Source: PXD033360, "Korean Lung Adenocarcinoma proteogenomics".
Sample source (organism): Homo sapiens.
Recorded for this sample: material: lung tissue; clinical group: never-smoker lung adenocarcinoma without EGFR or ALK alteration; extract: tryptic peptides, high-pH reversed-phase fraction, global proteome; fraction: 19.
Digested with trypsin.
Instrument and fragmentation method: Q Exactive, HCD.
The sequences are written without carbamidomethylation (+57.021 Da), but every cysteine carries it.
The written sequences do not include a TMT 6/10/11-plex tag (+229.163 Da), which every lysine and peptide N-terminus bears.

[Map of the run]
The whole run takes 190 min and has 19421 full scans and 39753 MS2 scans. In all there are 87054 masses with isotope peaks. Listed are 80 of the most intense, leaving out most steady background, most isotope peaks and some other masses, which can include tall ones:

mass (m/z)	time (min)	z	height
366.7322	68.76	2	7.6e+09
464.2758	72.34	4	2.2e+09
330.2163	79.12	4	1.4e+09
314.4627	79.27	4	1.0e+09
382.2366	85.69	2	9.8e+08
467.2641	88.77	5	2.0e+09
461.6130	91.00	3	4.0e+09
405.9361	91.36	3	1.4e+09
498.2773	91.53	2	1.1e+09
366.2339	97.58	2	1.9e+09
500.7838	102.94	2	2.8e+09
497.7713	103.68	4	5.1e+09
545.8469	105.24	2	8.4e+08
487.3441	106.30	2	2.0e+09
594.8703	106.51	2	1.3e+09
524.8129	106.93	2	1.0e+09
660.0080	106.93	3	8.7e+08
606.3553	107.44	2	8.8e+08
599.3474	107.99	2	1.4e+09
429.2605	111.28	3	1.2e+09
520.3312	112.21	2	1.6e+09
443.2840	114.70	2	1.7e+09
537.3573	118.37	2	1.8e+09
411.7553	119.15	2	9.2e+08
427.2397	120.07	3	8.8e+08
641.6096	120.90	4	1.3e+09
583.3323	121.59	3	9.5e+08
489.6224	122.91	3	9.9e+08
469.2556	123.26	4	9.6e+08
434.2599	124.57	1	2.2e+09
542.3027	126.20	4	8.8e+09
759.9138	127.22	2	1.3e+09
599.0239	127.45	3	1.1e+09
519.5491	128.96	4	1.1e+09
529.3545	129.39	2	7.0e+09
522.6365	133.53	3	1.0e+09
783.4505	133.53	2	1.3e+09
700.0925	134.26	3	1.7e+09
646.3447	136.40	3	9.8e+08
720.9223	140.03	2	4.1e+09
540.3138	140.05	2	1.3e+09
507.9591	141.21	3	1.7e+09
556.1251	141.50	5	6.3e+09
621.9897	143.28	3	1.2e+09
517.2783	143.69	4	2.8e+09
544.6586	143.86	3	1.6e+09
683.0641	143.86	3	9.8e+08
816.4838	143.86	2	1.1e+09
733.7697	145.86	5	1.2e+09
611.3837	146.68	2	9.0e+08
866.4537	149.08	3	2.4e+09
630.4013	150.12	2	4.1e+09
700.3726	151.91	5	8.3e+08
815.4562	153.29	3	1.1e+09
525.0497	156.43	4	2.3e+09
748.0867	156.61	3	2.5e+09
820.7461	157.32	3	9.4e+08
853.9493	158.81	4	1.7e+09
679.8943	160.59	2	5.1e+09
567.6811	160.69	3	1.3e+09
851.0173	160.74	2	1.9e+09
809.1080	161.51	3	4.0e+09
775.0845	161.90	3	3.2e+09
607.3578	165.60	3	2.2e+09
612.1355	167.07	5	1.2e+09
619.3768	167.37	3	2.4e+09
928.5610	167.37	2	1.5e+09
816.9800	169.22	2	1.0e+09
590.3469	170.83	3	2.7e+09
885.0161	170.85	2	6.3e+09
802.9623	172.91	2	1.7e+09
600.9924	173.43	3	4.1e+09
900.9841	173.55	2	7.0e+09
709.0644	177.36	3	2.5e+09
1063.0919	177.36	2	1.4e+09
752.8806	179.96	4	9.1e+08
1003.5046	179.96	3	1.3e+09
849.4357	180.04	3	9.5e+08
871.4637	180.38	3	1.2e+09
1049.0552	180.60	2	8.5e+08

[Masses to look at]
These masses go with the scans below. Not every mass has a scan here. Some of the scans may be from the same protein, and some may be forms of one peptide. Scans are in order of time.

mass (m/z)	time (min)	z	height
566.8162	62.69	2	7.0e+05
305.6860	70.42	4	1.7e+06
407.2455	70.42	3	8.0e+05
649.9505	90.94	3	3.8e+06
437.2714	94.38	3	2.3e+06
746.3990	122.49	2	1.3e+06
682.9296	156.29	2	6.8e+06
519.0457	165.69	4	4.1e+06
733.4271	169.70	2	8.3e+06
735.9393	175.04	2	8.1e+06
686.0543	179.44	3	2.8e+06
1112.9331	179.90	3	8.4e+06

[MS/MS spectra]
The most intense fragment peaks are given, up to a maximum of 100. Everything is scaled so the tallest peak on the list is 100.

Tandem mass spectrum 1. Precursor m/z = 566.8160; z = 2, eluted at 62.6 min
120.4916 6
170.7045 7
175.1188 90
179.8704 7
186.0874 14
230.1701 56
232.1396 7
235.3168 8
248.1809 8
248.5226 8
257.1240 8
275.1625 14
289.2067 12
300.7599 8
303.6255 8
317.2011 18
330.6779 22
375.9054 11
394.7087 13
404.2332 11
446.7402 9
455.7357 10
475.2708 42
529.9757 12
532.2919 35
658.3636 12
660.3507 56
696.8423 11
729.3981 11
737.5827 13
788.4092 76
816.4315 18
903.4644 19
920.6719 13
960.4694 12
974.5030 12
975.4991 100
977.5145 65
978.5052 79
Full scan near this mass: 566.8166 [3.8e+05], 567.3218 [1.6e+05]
Proposed sequence: SSAGQQVAR, confident
Protein: Basement membrane-specific heparan sulfate proteoglycan core protein (HSPG2, P98160)
Assignments: {"175.1188": "y1", "658.3636": "y6", "729.3981": "y7", "816.4315": "y8", "317.2011": "b1", "404.2332": "b2", "475.2708": "b3", "532.2919": "b4", "660.3507": "b5", "788.4092": "b6", "289.2067": "a1", "186.0874": "int GQ", "257.1240": "int QQ", "230.1701": "cleaved tag"}

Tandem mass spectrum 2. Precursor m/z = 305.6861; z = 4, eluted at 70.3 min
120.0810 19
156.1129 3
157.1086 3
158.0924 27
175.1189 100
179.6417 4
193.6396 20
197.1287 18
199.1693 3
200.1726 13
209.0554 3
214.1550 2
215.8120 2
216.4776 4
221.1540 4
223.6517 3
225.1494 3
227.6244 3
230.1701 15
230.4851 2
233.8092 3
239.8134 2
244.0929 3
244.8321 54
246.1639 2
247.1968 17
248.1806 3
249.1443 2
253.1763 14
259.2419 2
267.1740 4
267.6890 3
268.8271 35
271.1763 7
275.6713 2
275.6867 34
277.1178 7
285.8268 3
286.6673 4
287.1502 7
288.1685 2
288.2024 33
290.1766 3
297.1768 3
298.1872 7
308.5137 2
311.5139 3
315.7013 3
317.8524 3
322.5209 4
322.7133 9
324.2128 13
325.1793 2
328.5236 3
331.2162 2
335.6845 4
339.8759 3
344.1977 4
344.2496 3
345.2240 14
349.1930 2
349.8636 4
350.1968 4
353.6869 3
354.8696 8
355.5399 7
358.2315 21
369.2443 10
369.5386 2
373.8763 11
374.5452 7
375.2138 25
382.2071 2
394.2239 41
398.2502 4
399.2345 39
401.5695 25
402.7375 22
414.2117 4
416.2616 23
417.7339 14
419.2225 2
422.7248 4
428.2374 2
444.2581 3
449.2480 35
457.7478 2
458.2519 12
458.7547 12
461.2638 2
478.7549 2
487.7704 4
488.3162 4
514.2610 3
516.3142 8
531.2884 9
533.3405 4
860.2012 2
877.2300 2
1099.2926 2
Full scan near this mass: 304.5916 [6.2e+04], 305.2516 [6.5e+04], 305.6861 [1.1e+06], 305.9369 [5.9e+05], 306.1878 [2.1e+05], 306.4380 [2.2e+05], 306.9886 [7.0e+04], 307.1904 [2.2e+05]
Proposed sequence: RFRDQIR, confident
Protein: Basement membrane-specific heparan sulfate proteoglycan core protein (HSPG2, P98160)
Assignments: {"175.1189": "y1", "288.2024": "y2", "416.2616": "y3", "531.2884": "y4", "344.1977": "y5++", "417.7339": "y6++", "193.6396": "b1++", "533.3405": "b2", "267.1740": "b2++", "345.2240": "b3++", "230.4851": "b3+++", "402.7375": "b4++", "268.8271": "b4+++", "311.5139": "b5+++", "157.1086": "y1-H2O", "158.0924": "y1-NH3", "271.1763": "y2-NH3", "398.2502": "y3-H2O", "399.2345": "y3-NH3", "514.2610": "y4-NH3", "335.6845": "y5-NH3++", "516.3142": "b2-NH3", "394.2239": "b4-NH3++", "458.2519": "b5-NH3++", "244.0929": "int DQ", "120.0810": "immonium F", "230.1701": "cleaved tag", "458.7547": "b5-NH3++ 13C"}

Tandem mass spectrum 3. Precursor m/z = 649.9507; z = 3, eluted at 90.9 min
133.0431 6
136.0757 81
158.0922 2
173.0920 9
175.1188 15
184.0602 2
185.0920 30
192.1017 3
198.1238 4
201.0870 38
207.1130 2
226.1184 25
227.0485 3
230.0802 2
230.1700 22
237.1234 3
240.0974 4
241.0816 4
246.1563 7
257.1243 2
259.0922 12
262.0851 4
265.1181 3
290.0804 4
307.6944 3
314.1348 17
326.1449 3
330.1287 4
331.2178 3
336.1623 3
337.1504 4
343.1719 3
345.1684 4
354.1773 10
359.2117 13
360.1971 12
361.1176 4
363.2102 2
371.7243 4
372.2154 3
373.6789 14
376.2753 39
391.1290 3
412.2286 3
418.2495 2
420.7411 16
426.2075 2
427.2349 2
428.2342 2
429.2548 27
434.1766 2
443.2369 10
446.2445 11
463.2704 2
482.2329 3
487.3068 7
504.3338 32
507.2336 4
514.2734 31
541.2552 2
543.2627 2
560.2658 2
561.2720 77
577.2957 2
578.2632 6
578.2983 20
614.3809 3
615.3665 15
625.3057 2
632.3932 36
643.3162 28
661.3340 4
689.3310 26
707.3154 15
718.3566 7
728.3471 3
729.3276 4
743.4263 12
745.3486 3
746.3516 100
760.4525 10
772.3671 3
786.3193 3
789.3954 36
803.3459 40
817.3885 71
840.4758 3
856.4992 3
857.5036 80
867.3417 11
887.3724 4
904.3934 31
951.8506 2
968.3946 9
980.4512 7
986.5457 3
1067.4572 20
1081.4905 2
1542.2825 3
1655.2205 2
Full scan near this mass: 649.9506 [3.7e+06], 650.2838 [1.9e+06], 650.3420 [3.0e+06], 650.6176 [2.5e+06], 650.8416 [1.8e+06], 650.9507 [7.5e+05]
Proposed sequence: ESDQGAYTCEAM(ox)NAR, confident
Protein: Basement membrane-specific heparan sulfate proteoglycan core protein (HSPG2, P98160)
Assignments: {"175.1188": "y1", "246.1563": "y2", "360.1971": "y3", "507.2336": "y4", "707.3154": "y6", "867.3417": "y7", "434.1766": "y7++", "968.3946": "y8", "359.2117": "b1", "446.2445": "b2", "561.2720": "b3", "689.3310": "b4", "746.3516": "b5", "817.3885": "b6", "980.4512": "b7", "1081.4905": "b8", "158.0922": "y1-NH3", "343.1719": "y3-NH3", "443.2369": "y4-CH4SO", "514.2734": "y5-CH4SO", "643.3162": "y6-CH4SO", "803.3459": "y7-CH4SO", "904.3934": "y8-CH4SO", "1067.4572": "y9-CH4SO", "786.3193": "y14-H2O++", "428.2342": "b2-H2O", "543.2627": "b3-H2O", "728.3471": "b5-H2O", "729.3276": "b5-NH3", "331.2178": "a1", "418.2495": "a2", "661.3340": "a4", "718.3566": "a5", "789.3954": "a6", "257.1243": "int QGA", "361.1176": "int CEA", "391.1290": "int TCE", "133.0431": "immonium C(cam)", "136.0757": "immonium Y", "230.1700": "cleaved tag"}

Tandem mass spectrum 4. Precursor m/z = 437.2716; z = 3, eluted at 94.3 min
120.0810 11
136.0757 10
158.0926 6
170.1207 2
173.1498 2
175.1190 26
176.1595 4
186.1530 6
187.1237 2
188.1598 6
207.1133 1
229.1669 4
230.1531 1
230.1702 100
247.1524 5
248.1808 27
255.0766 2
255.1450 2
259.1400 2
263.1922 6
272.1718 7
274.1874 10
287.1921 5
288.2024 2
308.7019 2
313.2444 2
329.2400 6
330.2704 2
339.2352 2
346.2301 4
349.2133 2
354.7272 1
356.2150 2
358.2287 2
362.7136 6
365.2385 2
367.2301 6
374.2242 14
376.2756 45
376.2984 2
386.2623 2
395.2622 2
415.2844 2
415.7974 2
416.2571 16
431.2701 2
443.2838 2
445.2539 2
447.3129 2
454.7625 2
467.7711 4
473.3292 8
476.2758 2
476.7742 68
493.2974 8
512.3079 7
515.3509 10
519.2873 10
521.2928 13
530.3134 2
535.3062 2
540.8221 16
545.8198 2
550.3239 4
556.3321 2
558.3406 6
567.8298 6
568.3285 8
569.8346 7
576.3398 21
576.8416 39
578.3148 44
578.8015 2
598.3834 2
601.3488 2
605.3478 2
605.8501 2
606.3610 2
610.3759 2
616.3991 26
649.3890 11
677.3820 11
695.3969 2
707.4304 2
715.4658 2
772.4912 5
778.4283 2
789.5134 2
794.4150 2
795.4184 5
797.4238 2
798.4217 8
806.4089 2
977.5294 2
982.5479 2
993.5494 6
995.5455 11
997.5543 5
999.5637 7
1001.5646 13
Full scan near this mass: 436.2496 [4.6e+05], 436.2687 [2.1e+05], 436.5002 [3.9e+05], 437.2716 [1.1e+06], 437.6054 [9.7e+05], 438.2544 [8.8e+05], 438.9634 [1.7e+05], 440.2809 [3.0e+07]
Proposed sequence: GSFGVTRK, confident
Protein: Huntingtin (HTT, P42858)
Assignments: {"376.2756": "y1", "789.5134": "y5", "395.2622": "y5++", "512.3079": "y7++", "287.1921": "b1", "374.2242": "b2", "521.2928": "b3", "578.3148": "b4", "677.3820": "b5", "778.4283": "b6", "467.7711": "b7++", "515.3509": "y2-NH3", "616.3991": "y3-NH3", "308.7019": "y3-NH3++", "715.4658": "y4-NH3", "772.4912": "y5-NH3", "356.2150": "b2-H2O", "346.2301": "a2", "493.2974": "a3", "649.3890": "a5", "431.2701": "precursor-H2O+++", "120.0810": "immonium F", "230.1702": "cleaved tag"}

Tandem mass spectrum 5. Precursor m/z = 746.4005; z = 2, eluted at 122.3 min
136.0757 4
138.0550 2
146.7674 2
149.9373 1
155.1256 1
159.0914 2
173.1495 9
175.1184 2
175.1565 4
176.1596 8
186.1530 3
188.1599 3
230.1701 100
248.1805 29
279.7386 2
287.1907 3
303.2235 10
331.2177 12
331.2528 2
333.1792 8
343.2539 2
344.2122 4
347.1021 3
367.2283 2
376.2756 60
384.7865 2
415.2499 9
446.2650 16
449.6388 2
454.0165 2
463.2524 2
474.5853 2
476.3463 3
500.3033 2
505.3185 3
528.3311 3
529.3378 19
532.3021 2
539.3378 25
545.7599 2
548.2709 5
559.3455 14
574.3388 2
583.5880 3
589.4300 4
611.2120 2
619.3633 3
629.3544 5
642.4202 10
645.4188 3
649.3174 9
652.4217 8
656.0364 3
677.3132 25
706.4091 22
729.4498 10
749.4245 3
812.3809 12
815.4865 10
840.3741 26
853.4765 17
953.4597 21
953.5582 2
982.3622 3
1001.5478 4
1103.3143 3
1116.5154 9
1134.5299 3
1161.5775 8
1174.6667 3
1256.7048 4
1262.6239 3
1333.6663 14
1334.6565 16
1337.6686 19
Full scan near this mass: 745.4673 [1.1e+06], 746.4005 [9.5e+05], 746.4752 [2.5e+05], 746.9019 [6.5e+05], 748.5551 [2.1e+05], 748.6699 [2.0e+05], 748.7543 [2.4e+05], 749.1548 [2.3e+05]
Proposed sequence: TCGEYIYK, confident
Protein: Splicing factor YJU2 (YJU2, Q9BW85)
Assignments: {"376.2756": "y1", "539.3378": "y2", "652.4217": "y3", "815.4865": "y4", "1001.5478": "y6", "1161.5775": "y7", "331.2177": "b1", "548.2709": "b3", "677.3132": "b4", "840.3741": "b5", "953.4597": "b6", "1116.5154": "b7", "303.2235": "a1", "463.2524": "a2", "649.3174": "a4", "812.3809": "a5", "347.1021": "int CGE", "136.0757": "immonium Y", "230.1701": "cleaved tag"}

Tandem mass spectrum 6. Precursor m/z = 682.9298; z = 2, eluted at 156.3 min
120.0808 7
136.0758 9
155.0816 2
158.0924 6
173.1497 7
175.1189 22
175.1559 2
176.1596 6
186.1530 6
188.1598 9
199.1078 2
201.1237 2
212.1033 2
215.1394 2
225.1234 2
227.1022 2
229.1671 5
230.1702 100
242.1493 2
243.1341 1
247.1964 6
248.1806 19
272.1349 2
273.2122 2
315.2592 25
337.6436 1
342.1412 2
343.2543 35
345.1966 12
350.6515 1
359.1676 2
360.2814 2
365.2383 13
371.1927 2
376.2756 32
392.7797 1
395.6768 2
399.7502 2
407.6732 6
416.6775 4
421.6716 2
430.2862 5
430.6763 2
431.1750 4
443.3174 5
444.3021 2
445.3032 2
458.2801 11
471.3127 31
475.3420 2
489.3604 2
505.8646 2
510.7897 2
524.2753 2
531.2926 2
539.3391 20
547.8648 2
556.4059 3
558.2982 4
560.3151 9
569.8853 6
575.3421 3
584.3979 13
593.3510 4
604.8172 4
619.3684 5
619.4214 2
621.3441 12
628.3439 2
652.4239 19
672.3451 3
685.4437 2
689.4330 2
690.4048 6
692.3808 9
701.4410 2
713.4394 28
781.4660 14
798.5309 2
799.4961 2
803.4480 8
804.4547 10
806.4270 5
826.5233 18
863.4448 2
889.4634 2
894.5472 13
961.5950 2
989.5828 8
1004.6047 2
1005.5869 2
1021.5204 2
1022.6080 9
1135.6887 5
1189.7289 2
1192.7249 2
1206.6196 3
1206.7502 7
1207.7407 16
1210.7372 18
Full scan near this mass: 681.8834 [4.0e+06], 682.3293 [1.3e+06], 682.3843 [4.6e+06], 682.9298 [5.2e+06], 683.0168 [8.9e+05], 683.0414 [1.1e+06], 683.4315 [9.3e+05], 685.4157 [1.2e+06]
Proposed sequence: LQLELYK, confident
Protein: Huntingtin (HTT, P42858)
Assignments: {"376.2756": "y1", "539.3391": "y2", "652.4239": "y3", "781.4660": "y4", "894.5472": "y5", "1022.6080": "y6", "343.2543": "b1", "471.3127": "b2", "584.3979": "b3", "713.4394": "b4", "826.5233": "b5", "989.5828": "b6", "1004.6047": "y6-H2O", "1005.5869": "y6-NH3", "315.2592": "a1", "443.3174": "a2", "556.4059": "a3", "685.4437": "a4", "798.5309": "a5", "961.5950": "a6", "371.1927": "int QLE", "136.0758": "immonium Y", "230.1702": "cleaved tag"}

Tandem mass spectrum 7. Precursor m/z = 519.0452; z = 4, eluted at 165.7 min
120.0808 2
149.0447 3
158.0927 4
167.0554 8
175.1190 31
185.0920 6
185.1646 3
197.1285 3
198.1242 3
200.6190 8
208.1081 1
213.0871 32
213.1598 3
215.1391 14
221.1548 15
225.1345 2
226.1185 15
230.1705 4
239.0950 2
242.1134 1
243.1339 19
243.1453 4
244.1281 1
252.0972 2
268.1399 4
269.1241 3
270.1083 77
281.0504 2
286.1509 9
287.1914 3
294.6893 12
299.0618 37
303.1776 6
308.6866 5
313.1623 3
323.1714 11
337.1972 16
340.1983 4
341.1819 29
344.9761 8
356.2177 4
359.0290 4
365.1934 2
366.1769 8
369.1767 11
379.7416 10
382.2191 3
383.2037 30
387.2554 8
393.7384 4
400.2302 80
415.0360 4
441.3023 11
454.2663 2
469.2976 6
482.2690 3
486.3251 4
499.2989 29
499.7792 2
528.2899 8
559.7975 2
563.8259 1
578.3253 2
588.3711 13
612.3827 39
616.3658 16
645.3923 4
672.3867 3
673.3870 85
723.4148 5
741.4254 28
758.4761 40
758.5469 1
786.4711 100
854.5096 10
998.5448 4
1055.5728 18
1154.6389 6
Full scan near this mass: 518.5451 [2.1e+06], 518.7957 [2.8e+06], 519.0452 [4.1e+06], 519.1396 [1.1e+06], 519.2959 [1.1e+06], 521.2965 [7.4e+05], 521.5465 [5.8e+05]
Proposed sequence: GM(ox)VFGIPDGVLELVPQR via the M+1 peak, likely; alternatively GMVFGIP(ox)DGVLELVPQR via the M+1 peak, unlikely
These differ only in where the modification sits.
Protein: Basement membrane-specific heparan sulfate proteoglycan core protein (HSPG2, P98160)
Assignments, taking the likeliest candidate: {"175.1190": "y1", "303.1776": "y2", "400.2302": "y3", "200.6190": "y3++", "499.2989": "y4", "612.3827": "y5", "741.4254": "y6", "854.5096": "y7", "287.1914": "b1", "158.0927": "y1-NH3", "286.1509": "y2-NH3", "382.2191": "y3-H2O", "383.2037": "y3-NH3", "482.2690": "y4-NH3", "723.4148": "y6-H2O", "469.2976": "b3-CH4SO", "616.3658": "b4-CH4SO", "673.3870": "b5-CH4SO", "786.4711": "b6-CH4SO", "998.5448": "b8-CH4SO", "1055.5728": "b9-CH4SO", "1154.6389": "b10-CH4SO", "270.1083": "int PDG", "356.2177": "int LEL", "369.1767": "int PDGV", "120.0808": "immonium F", "230.1705": "cleaved tag"}

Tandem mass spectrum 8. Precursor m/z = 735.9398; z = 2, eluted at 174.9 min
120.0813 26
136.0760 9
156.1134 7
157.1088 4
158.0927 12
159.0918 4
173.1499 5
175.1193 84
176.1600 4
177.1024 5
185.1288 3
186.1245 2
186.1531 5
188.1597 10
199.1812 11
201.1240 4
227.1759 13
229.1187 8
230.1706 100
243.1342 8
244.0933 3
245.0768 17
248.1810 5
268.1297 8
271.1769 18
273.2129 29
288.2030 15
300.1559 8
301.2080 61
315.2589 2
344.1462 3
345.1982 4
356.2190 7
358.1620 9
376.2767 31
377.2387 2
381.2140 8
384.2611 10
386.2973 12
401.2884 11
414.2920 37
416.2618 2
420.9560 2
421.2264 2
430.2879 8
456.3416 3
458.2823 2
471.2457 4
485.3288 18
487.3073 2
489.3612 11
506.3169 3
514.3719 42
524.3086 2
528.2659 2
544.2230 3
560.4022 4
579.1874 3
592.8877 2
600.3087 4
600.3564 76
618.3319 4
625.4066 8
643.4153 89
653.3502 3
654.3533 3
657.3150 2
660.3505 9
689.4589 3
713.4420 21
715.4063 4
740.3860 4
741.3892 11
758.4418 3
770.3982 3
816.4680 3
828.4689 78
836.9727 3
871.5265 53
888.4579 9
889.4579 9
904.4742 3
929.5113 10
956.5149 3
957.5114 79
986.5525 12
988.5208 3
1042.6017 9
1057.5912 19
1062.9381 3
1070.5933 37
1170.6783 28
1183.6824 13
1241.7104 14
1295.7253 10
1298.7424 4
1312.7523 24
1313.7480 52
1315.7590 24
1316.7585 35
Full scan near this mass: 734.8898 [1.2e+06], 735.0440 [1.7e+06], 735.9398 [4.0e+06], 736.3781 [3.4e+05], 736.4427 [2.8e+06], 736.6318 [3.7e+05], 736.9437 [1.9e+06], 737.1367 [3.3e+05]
Proposed sequence: ALADLDELLIR, confident
Protein: Basement membrane-specific heparan sulfate proteoglycan core protein (HSPG2, P98160)
Assignments: {"175.1193": "y1", "288.2030": "y2", "401.2884": "y3", "514.3719": "y4", "643.4153": "y5", "758.4418": "y6", "871.5265": "y7", "986.5525": "y8", "1057.5912": "y9", "1170.6783": "y10", "301.2080": "b1", "414.2920": "b2", "485.3288": "b3", "600.3564": "b4", "713.4420": "b5", "828.4689": "b6", "957.5114": "b7", "1070.5933": "b8", "1183.6824": "b9", "157.1088": "y1-H2O", "158.0927": "y1-NH3", "271.1769": "y2-NH3", "384.2611": "y3-NH3", "625.4066": "y5-H2O", "273.2129": "a1", "386.2973": "a2", "929.5113": "a7", "1042.6017": "a8", "185.1288": "int LA", "199.1812": "int LL-CO", "201.1240": "int DL-CO", "227.1759": "int LL", "229.1187": "int DL", "243.1342": "int EL", "245.0768": "int DE", "300.1559": "int LAD", "344.1462": "int DLD", "356.2190": "int ELL", "358.1620": "int LDE", "471.2457": "int LDEL", "230.1706": "cleaved tag"}

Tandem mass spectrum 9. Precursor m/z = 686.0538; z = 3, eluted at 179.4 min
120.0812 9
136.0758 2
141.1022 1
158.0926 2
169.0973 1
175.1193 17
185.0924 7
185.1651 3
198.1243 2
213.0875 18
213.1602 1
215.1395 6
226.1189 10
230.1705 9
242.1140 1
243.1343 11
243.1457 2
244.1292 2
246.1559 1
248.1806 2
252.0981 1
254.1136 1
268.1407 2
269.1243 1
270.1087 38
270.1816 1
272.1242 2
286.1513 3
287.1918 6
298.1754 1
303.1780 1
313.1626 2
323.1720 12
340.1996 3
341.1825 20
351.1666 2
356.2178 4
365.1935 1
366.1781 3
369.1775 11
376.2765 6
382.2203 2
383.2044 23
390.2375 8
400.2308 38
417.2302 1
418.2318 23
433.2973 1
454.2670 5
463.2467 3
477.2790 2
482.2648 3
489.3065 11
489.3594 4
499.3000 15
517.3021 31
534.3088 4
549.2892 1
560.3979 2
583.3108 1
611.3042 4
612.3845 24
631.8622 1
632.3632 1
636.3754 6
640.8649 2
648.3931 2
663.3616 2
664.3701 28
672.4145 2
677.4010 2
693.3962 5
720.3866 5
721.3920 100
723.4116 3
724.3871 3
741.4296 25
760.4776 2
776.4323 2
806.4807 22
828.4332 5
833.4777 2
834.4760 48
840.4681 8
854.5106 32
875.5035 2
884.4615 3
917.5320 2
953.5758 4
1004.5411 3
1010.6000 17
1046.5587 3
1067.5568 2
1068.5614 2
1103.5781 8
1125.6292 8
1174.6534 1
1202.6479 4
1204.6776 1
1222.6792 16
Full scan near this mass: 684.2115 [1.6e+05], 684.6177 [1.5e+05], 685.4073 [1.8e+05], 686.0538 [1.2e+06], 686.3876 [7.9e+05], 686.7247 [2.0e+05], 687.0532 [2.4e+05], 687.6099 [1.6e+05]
Proposed sequence: GMVFGIPDGVLELVPQR, confident
Protein: Basement membrane-specific heparan sulfate proteoglycan core protein (HSPG2, P98160)
Assignments: {"175.1193": "y1", "303.1780": "y2", "400.2308": "y3", "499.3000": "y4", "612.3845": "y5", "741.4296": "y6", "854.5106": "y7", "953.5758": "y8", "1010.6000": "y9", "1125.6292": "y10", "1222.6792": "y11", "287.1918": "b1", "418.2318": "b2", "517.3021": "b3", "664.3701": "b4", "721.3920": "b5", "834.4760": "b6", "1046.5587": "b8", "1103.5781": "b9", "1202.6479": "b10", "158.0926": "y1-NH3", "286.1513": "y2-NH3", "382.2203": "y3-H2O", "383.2044": "y3-NH3", "723.4116": "y6-H2O", "1204.6776": "y11-H2O", "390.2375": "a2", "489.3065": "a3", "636.3754": "a4", "693.3962": "a5", "806.4807": "a6", "1174.6534": "a10", "185.0924": "int PD-CO", "185.1651": "int VL-CO", "198.1243": "int PQ-CO", "213.0875": "int PD", "213.1602": "int VL", "215.1395": "int LE-CO", "226.1189": "int PQ", "243.1343": "int LE", "270.1087": "int PDG", "270.1816": "int GVL", "272.1242": "int DGV", "356.2178": "int LEL", "369.1775": "int PDGV", "482.2648": "int PDGVL", "611.3042": "int PDGVLE", "120.0812": "immonium F", "230.1705": "cleaved tag"}

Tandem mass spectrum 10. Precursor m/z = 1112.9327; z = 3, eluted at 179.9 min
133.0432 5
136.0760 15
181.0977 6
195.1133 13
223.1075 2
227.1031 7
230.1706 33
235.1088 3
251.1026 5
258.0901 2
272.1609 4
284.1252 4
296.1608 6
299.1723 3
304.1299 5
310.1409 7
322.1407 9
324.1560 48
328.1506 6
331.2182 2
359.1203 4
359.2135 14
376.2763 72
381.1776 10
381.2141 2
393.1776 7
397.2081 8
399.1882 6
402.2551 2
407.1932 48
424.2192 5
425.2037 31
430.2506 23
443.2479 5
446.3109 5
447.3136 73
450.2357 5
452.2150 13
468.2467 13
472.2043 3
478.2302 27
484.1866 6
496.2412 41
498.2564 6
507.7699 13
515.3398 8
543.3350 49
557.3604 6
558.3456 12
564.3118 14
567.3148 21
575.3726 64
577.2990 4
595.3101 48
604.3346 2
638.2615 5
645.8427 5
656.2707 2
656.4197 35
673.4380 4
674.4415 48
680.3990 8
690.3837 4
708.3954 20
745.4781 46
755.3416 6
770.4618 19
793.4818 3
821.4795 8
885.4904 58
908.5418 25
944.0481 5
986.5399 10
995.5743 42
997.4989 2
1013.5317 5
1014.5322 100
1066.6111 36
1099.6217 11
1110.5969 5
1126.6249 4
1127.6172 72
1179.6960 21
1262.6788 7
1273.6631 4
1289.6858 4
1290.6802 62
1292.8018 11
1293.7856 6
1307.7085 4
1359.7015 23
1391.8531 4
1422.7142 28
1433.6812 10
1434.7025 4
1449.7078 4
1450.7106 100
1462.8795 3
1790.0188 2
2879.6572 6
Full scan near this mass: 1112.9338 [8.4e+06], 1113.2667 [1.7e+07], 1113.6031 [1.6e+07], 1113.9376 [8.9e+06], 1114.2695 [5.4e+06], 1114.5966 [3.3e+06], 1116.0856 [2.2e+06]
Proposed sequence: EAILNDEIYCPPETAVLLASYAVQAK, confident
Protein: Radixin (RDX, P35241)
Assignments: {"376.2763": "y1", "447.3136": "y2", "575.3726": "y3", "674.4415": "y4", "745.4781": "y5", "908.5418": "y6", "995.5743": "y7", "1066.6111": "y8", "1179.6960": "y9", "1391.8531": "y11", "1462.8795": "y12", "1790.0188": "y15", "944.0481": "y16++", "359.2135": "b1", "430.2506": "b2", "543.3350": "b3", "656.4197": "b4", "770.4618": "b5", "885.4904": "b6", "1014.5322": "b7", "1127.6172": "b8", "1290.6802": "b9", "1450.7106": "b10", "557.3604": "y3-H2O", "558.3456": "y3-NH3", "997.4989": "b7-NH3", "1110.5969": "b8-NH3", "1273.6631": "b9-NH3", "1433.6812": "b10-NH3", "331.2182": "a1", "402.2551": "a2", "515.3398": "a3", "986.5399": "a7", "1099.6217": "a8", "1262.6788": "a9", "1422.7142": "a10", "195.1133": "int PP", "223.1075": "int SY-CO", "227.1031": "int PE", "235.1088": "int YA", "251.1026": "int SY", "258.0901": "int CP", "272.1609": "int TAV", "299.1723": "int AVQ", "304.1299": "int ASY-H2O", "310.1409": "int PET-H2O", "322.1407": "int ASY", "324.1560": "int PPE", "328.1506": "int PET", "359.1203": "int NDE", "393.1776": "int ASYA", "399.1882": "int PETA", "425.2037": "int PPET", "472.2043": "int LNDE", "484.1866": "int CPPE", "496.2412": "int PPETA", "498.2564": "int PETAV", "595.3101": "int PPETAV", "133.0432": "immonium C(cam)", "136.0760": "immonium Y", "230.1706": "cleaved tag"}

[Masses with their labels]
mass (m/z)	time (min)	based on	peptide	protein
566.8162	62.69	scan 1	SSAGQQVAR	HSPG2
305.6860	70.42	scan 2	RFRDQIR	HSPG2
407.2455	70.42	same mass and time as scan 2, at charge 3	RFRDQIR	HSPG2
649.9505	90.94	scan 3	ESDQGAYTCEAM(ox)NAR	HSPG2
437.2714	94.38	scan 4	GSFGVTRK	HTT
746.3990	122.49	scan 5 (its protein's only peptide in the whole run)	TCGEYIYK	YJU2 (rests on one peptide)
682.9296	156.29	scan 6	LQLELYK	HTT
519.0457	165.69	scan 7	GM(ox)VFGIPDGVLELVPQR via the M+1 peak (site uncertain)	HSPG2
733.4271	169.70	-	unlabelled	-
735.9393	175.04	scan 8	ALADLDELLIR	HSPG2
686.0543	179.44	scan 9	GMVFGIPDGVLELVPQR	HSPG2
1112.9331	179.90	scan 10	EAILNDEIYCPPETAVLLASYAVQAK	RDX

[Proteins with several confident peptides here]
- Scans 1, 2, 3, 7, 8 and 9: 5 peptides of Basement membrane-specific heparan sulfate proteoglycan core protein (HSPG2, P98160). These scans cover residues 471-502, 535-541, 1484-1494 and 1937-1945 of its 4391 residues.
- Scans 4 and 6: 2 peptides of Huntingtin (HTT, P42858). These scans cover residues 166-172 and 336-343 of its 3142 residues.